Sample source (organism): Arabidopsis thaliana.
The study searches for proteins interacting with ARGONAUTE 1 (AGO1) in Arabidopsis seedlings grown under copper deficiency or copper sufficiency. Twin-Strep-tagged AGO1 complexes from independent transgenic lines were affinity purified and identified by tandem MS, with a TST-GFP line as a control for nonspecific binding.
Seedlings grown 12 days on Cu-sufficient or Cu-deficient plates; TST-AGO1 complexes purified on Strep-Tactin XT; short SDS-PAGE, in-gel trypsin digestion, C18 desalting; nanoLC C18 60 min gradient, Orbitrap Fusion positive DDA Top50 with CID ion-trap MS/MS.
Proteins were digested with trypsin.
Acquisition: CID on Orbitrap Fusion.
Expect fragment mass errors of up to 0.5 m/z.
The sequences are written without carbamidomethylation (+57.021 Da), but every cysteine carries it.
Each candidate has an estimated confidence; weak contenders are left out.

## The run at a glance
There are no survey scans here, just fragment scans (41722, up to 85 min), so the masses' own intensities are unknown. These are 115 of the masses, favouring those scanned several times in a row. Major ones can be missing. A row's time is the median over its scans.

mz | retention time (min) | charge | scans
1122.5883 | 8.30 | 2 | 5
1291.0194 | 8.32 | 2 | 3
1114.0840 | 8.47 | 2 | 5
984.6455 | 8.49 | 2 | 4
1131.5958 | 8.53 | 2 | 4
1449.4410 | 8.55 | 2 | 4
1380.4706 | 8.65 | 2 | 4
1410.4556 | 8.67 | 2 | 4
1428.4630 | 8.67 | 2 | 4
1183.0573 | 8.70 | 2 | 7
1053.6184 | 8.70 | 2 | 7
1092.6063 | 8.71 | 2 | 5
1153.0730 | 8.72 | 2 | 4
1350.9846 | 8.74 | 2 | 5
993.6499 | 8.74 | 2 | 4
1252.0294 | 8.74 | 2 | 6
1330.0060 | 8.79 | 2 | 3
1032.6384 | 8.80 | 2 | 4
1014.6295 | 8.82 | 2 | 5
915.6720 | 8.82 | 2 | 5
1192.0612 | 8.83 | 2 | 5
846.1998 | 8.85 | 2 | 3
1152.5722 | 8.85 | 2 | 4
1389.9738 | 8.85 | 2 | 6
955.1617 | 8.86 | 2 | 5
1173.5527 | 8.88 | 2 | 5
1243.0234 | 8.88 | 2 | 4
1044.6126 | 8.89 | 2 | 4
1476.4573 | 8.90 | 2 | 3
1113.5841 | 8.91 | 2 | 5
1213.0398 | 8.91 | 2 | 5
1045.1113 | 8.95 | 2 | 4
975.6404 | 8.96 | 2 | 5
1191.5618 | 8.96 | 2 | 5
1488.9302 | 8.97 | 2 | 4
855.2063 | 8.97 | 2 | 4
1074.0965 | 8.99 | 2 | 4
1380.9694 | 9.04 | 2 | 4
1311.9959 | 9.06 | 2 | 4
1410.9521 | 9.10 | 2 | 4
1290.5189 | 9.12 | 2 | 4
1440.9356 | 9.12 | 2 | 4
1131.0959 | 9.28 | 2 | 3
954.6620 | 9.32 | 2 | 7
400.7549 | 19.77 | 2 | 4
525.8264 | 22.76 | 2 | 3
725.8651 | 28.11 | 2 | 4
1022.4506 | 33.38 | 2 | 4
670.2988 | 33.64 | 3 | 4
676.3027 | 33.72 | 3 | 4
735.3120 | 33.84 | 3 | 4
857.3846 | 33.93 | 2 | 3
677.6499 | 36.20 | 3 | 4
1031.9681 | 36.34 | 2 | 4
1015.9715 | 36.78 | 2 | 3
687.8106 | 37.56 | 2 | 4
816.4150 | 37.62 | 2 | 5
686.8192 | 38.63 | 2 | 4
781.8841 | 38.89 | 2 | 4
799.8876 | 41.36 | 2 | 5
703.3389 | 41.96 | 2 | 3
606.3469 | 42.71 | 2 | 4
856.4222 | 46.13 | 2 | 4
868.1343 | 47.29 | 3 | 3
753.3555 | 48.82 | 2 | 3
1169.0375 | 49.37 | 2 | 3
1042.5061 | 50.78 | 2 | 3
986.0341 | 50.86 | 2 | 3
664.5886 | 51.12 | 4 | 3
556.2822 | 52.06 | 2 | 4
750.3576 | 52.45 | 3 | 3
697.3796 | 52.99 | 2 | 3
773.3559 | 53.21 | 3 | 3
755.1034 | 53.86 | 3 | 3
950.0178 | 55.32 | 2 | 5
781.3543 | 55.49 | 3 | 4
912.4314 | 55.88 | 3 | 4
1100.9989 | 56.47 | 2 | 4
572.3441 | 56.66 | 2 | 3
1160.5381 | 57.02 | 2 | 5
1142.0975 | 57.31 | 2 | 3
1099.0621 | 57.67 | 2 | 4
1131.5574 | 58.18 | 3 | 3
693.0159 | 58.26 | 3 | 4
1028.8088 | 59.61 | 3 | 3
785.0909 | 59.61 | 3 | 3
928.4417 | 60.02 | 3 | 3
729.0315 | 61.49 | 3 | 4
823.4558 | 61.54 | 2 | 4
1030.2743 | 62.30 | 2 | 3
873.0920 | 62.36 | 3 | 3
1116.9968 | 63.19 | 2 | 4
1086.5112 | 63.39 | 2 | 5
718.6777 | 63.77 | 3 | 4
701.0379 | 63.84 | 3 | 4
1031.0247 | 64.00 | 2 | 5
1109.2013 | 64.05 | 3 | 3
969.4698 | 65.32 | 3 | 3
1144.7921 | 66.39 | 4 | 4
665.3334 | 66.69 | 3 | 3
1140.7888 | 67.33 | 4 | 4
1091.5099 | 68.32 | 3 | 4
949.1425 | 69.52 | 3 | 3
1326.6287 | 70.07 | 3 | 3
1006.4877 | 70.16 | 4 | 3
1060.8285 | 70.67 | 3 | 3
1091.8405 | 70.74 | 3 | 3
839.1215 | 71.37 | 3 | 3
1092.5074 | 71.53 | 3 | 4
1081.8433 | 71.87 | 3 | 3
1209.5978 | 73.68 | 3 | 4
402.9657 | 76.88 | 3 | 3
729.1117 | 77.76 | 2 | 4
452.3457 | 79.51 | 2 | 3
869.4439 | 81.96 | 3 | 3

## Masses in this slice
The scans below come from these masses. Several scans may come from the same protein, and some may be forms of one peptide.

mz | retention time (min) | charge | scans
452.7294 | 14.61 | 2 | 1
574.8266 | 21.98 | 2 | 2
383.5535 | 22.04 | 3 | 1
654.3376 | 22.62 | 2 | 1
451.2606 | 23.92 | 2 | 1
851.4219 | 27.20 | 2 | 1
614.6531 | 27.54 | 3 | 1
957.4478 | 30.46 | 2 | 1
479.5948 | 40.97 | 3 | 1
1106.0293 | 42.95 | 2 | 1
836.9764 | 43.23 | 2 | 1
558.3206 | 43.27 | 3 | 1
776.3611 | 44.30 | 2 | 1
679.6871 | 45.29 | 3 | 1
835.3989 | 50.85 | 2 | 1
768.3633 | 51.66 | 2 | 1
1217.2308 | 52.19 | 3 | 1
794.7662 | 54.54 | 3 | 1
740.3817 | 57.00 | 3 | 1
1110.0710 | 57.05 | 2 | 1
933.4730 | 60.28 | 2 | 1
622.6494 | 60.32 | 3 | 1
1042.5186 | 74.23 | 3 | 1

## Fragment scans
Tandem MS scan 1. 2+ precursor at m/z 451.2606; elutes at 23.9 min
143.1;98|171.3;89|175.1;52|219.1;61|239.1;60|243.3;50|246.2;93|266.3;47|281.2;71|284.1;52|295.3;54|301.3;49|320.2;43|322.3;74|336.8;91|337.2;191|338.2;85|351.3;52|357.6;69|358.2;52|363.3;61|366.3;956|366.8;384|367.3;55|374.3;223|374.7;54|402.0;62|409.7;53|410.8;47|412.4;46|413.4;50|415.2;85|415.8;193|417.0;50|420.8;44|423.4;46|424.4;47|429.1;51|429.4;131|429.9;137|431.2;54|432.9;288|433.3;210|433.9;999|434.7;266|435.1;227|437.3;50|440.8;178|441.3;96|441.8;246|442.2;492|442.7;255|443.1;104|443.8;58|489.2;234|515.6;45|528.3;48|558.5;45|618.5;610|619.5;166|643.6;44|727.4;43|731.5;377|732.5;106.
Fragment annotation: 143.1 (a2), 171.3 (b2), 175.1 (y1), 246.2 (y2), 266.3 (b3-H2O), 366.3 (y6^2), 374.3 (y3), 413.4 (b4), 442.2 (precursor-H2O^2), 489.2 (y4), 528.3 (b5), 618.5 (y5), 619.5 (y5 13C), 727.4 (b7), 731.5 (y6), 732.5 (y6 13C)
Best match: GLLEDKAR (99%)

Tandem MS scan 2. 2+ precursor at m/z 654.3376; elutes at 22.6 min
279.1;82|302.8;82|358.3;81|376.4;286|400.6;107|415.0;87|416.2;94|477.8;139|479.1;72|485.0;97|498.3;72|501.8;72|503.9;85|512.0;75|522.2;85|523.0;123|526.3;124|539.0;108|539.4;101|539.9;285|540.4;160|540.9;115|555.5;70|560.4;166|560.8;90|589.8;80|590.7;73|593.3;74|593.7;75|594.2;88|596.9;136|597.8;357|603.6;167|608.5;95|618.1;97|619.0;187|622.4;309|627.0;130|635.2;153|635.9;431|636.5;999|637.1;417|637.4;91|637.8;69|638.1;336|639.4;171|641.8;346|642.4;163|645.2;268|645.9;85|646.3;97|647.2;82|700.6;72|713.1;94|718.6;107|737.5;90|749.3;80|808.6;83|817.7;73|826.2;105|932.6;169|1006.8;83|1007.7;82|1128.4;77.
Fragment annotation: 358.3 (y4-H2O), 376.4 (y4), 503.9 (y9^2), 560.4 (y10^2), 645.2 (precursor-H2O^2), 932.6 (b8)
Best match: TSICQKVDAGTK (99%)

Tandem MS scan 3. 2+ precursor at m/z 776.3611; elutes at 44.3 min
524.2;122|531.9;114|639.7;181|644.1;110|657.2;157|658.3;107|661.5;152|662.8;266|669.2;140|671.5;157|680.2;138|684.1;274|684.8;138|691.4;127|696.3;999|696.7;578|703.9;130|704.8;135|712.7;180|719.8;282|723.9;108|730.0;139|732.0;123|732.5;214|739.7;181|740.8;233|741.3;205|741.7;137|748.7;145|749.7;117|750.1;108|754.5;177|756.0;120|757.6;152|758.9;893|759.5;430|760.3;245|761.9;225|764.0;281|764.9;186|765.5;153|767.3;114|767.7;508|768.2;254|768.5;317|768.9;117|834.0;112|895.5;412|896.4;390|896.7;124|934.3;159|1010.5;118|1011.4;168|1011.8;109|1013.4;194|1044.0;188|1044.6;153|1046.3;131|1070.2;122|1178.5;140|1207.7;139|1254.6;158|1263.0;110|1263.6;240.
Fragment annotation: 524.2 (b5-H2O), 657.2 (b6), 754.5 (b7), 767.7 (precursor-H2O^2), 895.5 (y7), 1010.5 (y8)
Best match: GQIDQDPSFELM[Oxidation]R (90%)

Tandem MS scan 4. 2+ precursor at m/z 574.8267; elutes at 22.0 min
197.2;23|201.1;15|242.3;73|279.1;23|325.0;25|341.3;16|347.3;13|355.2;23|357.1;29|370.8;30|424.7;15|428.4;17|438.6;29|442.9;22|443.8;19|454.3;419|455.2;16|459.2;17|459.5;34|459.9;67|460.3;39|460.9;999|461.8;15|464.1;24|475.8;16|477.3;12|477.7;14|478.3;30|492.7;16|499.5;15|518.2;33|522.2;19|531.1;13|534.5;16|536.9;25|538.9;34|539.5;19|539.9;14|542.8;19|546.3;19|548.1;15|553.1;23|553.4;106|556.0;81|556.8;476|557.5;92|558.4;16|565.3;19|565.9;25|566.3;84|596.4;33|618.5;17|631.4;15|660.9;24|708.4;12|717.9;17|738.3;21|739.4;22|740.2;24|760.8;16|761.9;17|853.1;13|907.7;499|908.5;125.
Fragment annotation: 242.3 (b2), 454.3 (y9^2), 553.4 (y5), 565.9 (precursor-H2O^2), 596.4 (b6), 739.4 (y7), 907.7 (y9), 908.5 (y9 13C)
Best match: LKPAGEPPSPR (90%)

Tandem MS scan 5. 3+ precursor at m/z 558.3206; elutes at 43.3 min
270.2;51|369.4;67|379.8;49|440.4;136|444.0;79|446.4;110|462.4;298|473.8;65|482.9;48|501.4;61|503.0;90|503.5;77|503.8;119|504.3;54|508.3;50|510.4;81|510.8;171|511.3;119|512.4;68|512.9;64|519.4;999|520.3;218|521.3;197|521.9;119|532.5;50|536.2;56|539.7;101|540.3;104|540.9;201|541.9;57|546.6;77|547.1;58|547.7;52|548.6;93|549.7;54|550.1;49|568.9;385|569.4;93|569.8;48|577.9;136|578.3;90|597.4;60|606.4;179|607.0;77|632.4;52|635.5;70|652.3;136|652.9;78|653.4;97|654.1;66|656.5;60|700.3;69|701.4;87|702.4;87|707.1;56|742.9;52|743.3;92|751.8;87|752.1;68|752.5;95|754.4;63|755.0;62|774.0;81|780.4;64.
Fragment annotation: 270.2 (b3), 369.4 (b4), 440.4 (b5), 462.4 (y4), 519.4 (y5), 520.3 (y5 13C), 568.9 (b12-H2O^2), 577.9 (b12^2), 606.4 (b13^2), 632.4 (y6), 701.4 (y7-H2O), 752.1 (y15^2)
Best match: AVVVAKETVGSLGGMVR (99%)

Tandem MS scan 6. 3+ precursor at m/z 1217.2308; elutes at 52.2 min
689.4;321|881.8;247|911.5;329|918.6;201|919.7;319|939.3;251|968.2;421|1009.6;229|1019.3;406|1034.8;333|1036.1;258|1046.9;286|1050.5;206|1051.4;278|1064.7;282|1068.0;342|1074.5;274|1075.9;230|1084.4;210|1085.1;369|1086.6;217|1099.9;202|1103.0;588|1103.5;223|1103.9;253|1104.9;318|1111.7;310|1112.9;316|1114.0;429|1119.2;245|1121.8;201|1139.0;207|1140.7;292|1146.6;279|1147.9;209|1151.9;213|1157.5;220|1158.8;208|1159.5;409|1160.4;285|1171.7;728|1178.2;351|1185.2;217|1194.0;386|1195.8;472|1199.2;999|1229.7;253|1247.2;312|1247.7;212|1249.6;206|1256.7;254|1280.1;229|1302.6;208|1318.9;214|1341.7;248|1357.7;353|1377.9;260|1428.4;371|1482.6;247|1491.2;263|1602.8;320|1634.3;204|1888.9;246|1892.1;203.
Fragment annotation: none made
Best match: no peptide assigned

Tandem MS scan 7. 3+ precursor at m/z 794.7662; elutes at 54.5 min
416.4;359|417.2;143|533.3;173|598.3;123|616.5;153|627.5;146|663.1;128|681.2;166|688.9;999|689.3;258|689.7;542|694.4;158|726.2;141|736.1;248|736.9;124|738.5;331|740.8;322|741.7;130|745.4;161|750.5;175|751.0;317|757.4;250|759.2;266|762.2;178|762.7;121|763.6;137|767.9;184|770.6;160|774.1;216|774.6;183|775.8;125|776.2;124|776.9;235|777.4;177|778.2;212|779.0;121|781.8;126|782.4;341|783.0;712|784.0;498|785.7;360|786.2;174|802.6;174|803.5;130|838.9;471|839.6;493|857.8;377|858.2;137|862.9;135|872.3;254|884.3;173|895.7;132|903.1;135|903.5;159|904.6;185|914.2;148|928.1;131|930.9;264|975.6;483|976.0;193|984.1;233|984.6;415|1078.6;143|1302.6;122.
Fragment annotation: 416.4 (y4), 598.3 (y6-H2O), 616.5 (y6), 738.5 (b7), 740.8 (b14^2), 745.4 (y7), 757.4 (y22^3), 759.2 (y15^2), 802.6 (y8), 884.3 (b17^2), 903.5 (y9), 984.1 (b19^2), 1078.6 (y21^2), 1302.6 (y13)
Best match: LLEGDPLKVDQSALTGESLPATK (90%)

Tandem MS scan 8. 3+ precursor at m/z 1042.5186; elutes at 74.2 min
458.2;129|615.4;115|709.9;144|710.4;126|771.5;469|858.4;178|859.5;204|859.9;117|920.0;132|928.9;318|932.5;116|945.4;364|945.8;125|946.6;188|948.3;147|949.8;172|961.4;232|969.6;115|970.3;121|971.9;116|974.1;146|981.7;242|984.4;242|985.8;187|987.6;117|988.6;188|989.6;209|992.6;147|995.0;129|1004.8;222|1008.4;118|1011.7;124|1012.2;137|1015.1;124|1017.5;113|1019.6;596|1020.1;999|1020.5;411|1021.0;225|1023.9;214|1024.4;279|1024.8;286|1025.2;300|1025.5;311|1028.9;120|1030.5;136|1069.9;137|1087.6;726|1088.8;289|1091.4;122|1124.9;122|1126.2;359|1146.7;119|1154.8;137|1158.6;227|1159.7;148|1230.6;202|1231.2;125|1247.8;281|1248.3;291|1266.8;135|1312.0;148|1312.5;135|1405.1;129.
Fragment annotation: 710.4 (b7-H2O), 771.5 (y7), 858.4 (y8), 945.4 (y9), 984.4 (y18^2), 988.6 (b9), 1019.6 (y19^2), 1025.2 (b19-H2O^2), 1087.6 (b10), 1088.8 (b10 13C), 1158.6 (b11), 1159.7 (b11 13C)
Best match: GDVLLDDFLVAENSTFQSDISSPLLASDR via the M+1 peak (45%); GDVLLDDFLVAENSTFQ[Deamidated]SDISSPLLASDR (10%)
A deamidated peptide is hard to tell from a heavier isotope of the unmodified one.

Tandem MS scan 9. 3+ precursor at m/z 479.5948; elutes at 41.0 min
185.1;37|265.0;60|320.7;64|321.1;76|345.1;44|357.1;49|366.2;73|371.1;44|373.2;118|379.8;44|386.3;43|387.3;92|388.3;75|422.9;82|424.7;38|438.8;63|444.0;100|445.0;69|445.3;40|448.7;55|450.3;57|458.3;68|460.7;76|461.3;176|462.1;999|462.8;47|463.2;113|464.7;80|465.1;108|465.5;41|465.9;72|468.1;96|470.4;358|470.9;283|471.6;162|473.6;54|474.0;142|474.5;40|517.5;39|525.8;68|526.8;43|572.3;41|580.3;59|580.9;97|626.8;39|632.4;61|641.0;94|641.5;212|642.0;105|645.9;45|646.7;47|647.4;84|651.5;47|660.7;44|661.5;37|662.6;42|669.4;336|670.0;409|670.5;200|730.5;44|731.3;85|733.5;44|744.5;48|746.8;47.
Fragment annotation: 387.3 (b4), 444.0 (b5), 474.0 (precursor-H2O^3), 572.3 (b6), 641.0 (y11^2), 651.5 (y5), 669.4 (y12^2)
Best match: VGDDGKTIEYLVK (90%)

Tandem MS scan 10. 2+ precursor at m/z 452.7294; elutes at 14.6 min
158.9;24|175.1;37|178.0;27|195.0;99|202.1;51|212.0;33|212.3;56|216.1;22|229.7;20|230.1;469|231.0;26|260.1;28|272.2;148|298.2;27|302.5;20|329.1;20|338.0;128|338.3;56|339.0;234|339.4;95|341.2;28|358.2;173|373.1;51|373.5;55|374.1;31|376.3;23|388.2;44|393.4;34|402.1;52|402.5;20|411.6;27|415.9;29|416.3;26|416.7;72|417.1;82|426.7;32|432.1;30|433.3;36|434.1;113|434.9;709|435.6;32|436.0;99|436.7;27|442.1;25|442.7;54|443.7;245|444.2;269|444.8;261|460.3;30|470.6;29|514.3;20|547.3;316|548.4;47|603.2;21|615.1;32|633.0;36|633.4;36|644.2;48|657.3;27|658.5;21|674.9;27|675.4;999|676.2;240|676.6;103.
Fragment annotation: 175.1 (y1), 202.1 (a2), 212.3 (b2-H2O), 230.1 (b2), 272.2 (y2), 341.2 (b3-NH3), 358.2 (b3), 373.1 (y3), 443.7 (precursor-H2O^2), 460.3 (y4), 514.3 (b5-H2O), 547.3 (y5), 548.4 (y5 13C), 633.4 (b6), 657.3 (y6-H2O), 675.4 (y6), 676.2 (y6 13C)
Best match: TQQSSTPR (99%)

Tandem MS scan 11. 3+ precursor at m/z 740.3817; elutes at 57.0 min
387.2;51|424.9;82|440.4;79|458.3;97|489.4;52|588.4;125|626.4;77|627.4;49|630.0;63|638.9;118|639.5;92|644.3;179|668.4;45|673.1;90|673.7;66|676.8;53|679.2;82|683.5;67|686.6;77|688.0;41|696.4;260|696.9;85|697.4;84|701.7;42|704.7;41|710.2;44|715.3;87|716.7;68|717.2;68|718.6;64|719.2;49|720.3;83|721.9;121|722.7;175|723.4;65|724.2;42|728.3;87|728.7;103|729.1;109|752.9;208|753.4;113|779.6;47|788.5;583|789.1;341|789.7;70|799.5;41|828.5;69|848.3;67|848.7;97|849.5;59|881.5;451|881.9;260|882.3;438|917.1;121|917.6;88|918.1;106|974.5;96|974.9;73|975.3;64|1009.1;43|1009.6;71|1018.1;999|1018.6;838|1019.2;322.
Fragment annotation: 387.2 (b4), 424.9 (y6^2), 458.3 (b5), 489.4 (y3), 588.4 (y4 or y9^2), 626.4 (b6-H2O), 638.9 (y10^2), 644.3 (b6), 679.2 (y17^3), 686.6 (b13^2), 696.4 (y11^2), 715.3 (b7), 752.9 (y12^2), 788.5 (y13^2), 828.5 (b8), 848.7 (y6), 849.5 (y6 13C), 881.5 (y14^2), 917.1 (y15^2), 974.5 (y16^2), 1018.1 (y17^2)
Best match: ALSDAWALDTAQKPYVWQR (99%)

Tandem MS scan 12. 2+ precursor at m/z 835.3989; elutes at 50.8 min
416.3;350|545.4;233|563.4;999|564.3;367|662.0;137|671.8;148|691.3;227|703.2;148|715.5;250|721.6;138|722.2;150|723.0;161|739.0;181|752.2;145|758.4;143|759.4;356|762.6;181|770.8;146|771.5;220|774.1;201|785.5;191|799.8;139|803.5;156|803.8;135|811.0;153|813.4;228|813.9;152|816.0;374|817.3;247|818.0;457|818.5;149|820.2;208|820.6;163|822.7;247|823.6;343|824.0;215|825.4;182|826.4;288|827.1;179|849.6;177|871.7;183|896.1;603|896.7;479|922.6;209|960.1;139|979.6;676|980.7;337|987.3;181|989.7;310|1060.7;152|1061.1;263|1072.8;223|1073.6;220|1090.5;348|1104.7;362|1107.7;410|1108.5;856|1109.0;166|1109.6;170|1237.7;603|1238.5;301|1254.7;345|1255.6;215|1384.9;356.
Fragment annotation: 416.3 (y4), 545.4 (y5-H2O or b5-NH3), 563.4 (y5), 564.3 (y5 13C), 691.3 (b6), 825.4 (y7), 826.4 (precursor-H2O^2), 922.6 (y8), 979.6 (y9), 980.7 (y9 13C), 1090.5 (b10-NH3), 1108.5 (y10), 1237.7 (y11), 1254.7 (b11), 1255.6 (b11 13C), 1384.9 (y12)
Best match: NGNFEEGPYVFPTAK (99%)

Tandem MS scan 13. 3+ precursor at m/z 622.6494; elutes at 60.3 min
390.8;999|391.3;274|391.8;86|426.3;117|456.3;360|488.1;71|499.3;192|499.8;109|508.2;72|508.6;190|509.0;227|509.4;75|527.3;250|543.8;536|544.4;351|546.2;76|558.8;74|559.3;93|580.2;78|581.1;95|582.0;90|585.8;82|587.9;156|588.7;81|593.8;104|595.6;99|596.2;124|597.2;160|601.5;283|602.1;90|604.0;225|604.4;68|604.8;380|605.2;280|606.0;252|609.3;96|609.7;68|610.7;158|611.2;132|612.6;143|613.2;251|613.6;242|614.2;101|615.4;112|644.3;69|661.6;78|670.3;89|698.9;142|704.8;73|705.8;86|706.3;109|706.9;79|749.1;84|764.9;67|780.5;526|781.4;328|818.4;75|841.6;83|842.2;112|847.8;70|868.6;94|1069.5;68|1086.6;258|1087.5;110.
Fragment annotation: 390.8 (y8^2), 426.3 (y9^2), 456.3 (y4), 508.6 (b8^2), 527.3 (y5), 543.8 (b9^2), 597.2 (b5-H2O), 615.4 (b5), 705.8 (b13^2), 780.5 (y8), 781.4 (y8 13C), 1069.5 (b9-NH3), 1086.6 (b9), 1087.5 (b9 13C)
Best match: NGQWEWTLAPGVAPSPR (90%)

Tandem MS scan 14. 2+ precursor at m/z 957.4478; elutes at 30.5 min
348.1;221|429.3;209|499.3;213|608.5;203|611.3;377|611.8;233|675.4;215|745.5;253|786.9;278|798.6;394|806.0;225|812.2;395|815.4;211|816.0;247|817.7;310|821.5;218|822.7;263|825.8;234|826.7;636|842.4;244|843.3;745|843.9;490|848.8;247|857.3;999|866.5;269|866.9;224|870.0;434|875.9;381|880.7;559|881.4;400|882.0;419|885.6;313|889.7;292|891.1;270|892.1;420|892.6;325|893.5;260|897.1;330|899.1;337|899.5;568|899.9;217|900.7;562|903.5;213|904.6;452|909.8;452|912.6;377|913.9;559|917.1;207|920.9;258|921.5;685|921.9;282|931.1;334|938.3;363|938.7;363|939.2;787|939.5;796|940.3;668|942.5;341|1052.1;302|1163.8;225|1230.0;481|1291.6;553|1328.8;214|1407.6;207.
Fragment annotation: none made
Best match: unknown

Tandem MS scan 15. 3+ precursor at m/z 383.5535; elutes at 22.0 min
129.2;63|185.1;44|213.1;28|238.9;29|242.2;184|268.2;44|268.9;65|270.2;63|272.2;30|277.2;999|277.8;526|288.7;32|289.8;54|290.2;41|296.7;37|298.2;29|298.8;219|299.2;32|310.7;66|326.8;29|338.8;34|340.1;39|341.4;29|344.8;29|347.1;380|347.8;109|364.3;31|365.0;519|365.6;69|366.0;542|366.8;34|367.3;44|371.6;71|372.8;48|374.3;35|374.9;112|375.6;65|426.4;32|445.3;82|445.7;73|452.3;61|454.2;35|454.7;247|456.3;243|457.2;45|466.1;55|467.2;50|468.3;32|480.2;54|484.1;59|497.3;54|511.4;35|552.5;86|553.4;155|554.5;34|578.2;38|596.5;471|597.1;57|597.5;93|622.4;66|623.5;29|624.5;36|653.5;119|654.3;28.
Same neutral mass as scan 4, in a different charge state and at about the same time. Recurring here: that scan's b2, b6, y5 and y9^2.
Fragment annotation: 242.2 (b2), 272.2 (y2), 277.2 (y5^2), 298.8 (b6^2), 347.1 (b7^2), 445.3 (y9-H2O^2), 454.7 (y9^2), 456.3 (y4), 457.2 (y4 13C), 553.4 (y5), 554.5 (y5 13C), 596.5 (b6)
Best match: LKPAGEPPSPR (99%)

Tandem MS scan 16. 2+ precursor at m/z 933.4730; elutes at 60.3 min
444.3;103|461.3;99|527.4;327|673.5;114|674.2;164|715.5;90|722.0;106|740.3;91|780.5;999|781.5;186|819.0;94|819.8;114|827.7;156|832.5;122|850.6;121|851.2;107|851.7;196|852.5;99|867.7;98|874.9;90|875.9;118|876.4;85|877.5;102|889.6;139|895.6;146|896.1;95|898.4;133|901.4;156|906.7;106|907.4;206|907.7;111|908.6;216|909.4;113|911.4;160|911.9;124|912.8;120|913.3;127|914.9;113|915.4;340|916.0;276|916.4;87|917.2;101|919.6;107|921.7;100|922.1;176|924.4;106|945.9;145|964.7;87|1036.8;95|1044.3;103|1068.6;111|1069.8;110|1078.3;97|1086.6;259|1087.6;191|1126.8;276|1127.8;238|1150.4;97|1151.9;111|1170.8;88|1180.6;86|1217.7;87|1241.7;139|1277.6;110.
The same neutral mass as scan 13, at another charge and at about the same time. Shared peaks include that scan's b9, y5 and y8.
Fragment annotation: 527.4 (y5), 780.5 (y8), 781.5 (y8 13C), 851.7 (y9), 852.5 (y9 13C), 924.4 (precursor-H2O^2), 964.7 (y10), 1068.6 (b9-H2O), 1086.6 (b9), 1087.6 (b9 13C)
Best match: NGQWEWTLAPGVAPSPR (90%)

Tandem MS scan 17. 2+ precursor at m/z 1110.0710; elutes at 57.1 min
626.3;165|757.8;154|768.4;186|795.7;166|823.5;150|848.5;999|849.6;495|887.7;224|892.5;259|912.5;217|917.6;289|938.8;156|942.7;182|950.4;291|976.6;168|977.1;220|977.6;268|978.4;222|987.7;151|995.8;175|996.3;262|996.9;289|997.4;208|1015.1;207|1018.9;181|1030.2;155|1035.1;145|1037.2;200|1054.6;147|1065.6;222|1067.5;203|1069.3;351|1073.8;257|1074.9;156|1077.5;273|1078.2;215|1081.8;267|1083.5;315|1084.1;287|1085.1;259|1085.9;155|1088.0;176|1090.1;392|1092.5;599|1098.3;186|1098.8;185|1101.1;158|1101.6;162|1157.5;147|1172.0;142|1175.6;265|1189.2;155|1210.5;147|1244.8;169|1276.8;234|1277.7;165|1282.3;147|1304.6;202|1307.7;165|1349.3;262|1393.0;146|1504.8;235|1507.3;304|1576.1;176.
Fragment annotation: 626.3 (b6-H2O), 848.5 (y6), 849.6 (y6 13C), 976.6 (y7), 1101.1 (precursor-H2O^2), 1175.6 (y9), 1276.8 (y10), 1277.7 (y10 13C), 1504.8 (y12)
Best match: ALSDAWALDTAQKPYVWQR (90%)

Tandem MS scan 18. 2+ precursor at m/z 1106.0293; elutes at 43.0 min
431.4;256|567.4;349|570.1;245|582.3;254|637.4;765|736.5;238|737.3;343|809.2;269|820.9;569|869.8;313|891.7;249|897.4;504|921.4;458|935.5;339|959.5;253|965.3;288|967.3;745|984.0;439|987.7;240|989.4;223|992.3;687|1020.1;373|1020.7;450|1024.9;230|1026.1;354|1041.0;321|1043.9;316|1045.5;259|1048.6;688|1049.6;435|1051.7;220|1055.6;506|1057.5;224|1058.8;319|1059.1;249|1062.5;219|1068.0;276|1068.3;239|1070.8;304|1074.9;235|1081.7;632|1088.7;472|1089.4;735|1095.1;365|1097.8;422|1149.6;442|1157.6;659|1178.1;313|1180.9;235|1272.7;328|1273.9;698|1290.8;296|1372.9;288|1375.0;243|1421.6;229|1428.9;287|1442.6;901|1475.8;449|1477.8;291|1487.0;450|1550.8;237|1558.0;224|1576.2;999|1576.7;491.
Fragment annotation: 637.4 (y5), 736.5 (y6), 921.4 (y8), 1020.1 (y18^2), 1055.6 (y19^2), 1058.8 (y9), 1157.6 (y10), 1272.7 (y11), 1290.8 (b12), 1428.9 (y13), 1475.8 (b14)
Best match: TAVYQYGGVDVHGQVPSYDR (90%)

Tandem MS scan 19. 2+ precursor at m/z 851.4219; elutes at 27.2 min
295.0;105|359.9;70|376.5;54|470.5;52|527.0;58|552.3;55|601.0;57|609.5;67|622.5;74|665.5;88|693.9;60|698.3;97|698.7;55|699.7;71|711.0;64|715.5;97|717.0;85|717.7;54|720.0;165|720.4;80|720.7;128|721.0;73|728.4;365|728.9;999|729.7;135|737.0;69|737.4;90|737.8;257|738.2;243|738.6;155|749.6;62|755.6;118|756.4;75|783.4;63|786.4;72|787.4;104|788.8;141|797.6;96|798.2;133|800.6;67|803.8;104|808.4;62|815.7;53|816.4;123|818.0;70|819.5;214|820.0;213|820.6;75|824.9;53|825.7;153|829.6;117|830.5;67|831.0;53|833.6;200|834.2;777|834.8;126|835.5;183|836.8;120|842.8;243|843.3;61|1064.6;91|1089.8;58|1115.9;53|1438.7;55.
Fragment annotation: 376.5 (y3), 698.3 (y6), 728.4 (y13^2), 797.6 (y7), 1438.7 (y13-NH3)
Best match: M[Oxidation]VPMNNSDVPQPTKK (90%)

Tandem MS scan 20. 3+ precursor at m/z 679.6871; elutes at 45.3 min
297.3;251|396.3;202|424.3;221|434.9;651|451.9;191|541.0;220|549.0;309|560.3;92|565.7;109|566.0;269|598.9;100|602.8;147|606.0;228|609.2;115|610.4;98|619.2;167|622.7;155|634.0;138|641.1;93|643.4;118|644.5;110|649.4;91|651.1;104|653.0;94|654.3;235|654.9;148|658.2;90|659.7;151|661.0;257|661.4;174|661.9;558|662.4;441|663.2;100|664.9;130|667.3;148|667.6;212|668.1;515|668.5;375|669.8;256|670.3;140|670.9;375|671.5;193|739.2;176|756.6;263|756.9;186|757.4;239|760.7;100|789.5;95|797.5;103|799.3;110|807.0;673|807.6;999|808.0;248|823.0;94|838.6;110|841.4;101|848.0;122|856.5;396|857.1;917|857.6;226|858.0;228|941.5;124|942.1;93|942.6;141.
Fragment annotation: 424.3 (b5), 598.9 (b12^2), 606.0 (y9^2), 649.4 (b13^2), 654.3 (y10^2 or b7-H2O), 739.2 (y5), 756.6 (y12^2), 807.0 (y13^2), 856.5 (y14^2), 941.5 (b10 or y16^2)
Best match: GPGLVTFGPDRVTEFCKR via the M+1 peak (99%)

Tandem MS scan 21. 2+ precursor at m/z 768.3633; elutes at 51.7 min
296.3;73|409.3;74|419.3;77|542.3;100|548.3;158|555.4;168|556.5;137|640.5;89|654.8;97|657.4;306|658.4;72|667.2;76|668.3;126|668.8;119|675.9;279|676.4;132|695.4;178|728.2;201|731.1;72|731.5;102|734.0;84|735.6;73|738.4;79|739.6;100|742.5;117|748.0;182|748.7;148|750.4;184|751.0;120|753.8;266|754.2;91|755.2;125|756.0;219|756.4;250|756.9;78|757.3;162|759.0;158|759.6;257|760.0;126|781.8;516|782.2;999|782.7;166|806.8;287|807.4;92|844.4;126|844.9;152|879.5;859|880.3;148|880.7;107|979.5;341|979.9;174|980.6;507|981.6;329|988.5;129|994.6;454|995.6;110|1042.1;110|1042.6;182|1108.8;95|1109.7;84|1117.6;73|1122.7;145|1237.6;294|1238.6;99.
Compared with scan 3, the neutral mass is about 16.00 Da lighter. The peaks in common include that scan's b6. Shifted by that mass: that scan's y7 to 879.5, y8 to 994.6.
Fragment annotation: 419.3 (y3), 542.3 (b5), 548.3 (y4), 657.4 (b6), 658.4 (b6 13C), 675.9 (y11^2), 695.4 (y5), 731.1 (y12-H2O^2), 759.6 (precursor-H2O^2), 782.2 (y6), 879.5 (y7), 988.5 (b9), 994.6 (y8), 995.6 (y8 13C), 1117.6 (b10), 1122.7 (y9), 1237.6 (y10), 1238.6 (y10 13C)
Best match: GQIDQDPSFELMR (99%)

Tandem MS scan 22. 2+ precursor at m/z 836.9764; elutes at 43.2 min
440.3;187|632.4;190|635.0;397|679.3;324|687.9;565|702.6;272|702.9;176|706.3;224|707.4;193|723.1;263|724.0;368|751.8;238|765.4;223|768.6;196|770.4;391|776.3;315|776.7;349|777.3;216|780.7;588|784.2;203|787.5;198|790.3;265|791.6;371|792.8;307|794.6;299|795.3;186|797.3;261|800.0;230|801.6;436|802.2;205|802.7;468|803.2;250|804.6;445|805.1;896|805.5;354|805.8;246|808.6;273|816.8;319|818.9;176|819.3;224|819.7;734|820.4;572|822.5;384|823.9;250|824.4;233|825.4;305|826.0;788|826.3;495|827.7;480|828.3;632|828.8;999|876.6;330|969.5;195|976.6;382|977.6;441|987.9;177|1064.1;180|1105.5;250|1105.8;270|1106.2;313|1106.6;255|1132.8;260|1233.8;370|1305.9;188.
Fragment annotation: 440.3 (b5), 632.4 (y6), 702.6 (y14^2 or y7-NH3), 776.7 (y8), 801.6 (y16^2), 828.3 (precursor-H2O^2), 976.6 (y10), 1105.8 (y11), 1233.8 (y12)
Best match: AVVVAKETVGSLGGMVR (99%)

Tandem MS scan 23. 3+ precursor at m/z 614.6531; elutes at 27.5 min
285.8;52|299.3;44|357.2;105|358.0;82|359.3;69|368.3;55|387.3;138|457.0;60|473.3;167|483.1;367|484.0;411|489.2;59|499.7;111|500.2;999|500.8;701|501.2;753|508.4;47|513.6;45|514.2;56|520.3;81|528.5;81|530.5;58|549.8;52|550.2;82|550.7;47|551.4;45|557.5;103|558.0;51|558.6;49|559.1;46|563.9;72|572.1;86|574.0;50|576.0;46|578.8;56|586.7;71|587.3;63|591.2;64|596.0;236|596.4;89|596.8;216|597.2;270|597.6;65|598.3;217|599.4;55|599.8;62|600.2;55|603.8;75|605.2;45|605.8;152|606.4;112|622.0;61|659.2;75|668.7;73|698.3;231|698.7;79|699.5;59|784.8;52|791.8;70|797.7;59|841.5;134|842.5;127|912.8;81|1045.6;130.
Fragment annotation: 387.3 (b3), 473.3 (y4), 484.0 (b4), 500.2 (y9^2), 557.5 (y10^2), 597.2 (b5-H2O), 698.3 (y6), 1045.6 (b9)
Best match: RMVPMNNSDVPQPTKK (99%)

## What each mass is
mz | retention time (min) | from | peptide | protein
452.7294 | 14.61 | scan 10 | TQQSSTPR | BSL1
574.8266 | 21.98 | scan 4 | LKPAGEPPSPR | BSL1
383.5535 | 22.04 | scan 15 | LKPAGEPPSPR | BSL1
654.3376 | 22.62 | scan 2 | TSICQKVDAGTK | 26-kD peroxisomal membrane protein (A7VJH1)
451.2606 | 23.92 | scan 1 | GLLEDKAR | UGD2
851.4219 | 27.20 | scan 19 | M[Oxidation]VPMNNSDVPQPTKK | BSL1
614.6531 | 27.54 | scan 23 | RMVPMNNSDVPQPTKK | BSL1
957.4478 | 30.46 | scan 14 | unassigned | -
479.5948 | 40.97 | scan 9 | VGDDGKTIEYLVK | CAO
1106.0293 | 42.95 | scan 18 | TAVYQYGGVDVHGQVPSYDR | ECT2
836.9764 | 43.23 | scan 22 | AVVVAKETVGSLGGMVR | BSL1
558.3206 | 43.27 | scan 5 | AVVVAKETVGSLGGMVR | BSL1
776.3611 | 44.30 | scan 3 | GQIDQDPSFELM[Oxidation]R | BSL1
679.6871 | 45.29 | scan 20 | GPGLVTFGPDRVTEFCKR via the M+1 peak | BSL1
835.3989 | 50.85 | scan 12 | NGNFEEGPYVFPTAK | DGR1
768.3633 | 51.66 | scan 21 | GQIDQDPSFELMR | BSL1
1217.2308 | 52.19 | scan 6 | unassigned | -
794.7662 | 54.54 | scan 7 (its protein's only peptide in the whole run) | LLEGDPLKVDQSALTGESLPATK | AHA3 (rests on one peptide)
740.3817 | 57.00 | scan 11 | ALSDAWALDTAQKPYVWQR | BSL1
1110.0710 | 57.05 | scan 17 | ALSDAWALDTAQKPYVWQR | BSL1
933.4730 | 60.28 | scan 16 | NGQWEWTLAPGVAPSPR | BSL1
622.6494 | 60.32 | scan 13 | NGQWEWTLAPGVAPSPR | BSL1
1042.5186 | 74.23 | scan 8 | GDVLLDDFLVAENSTFQSDISSPLLASDR via the M+1 peak (only a guess) | BSL1, if the peptide is right

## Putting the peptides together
- Scans 3, 4, 5, 10, 11, 13, 15, 16, 17, 19, 20, 21, 22 and 23: 9 peptides of Serine/threonine-protein phosphatase BSL1 (BSL1, Q8L7U5). These scans cover residues 89-99, 176-194, 242-258, 314-326, 376-383, 472-488, 501-516 and 755-772 of its 881 residues. Scan 8 may belong here too.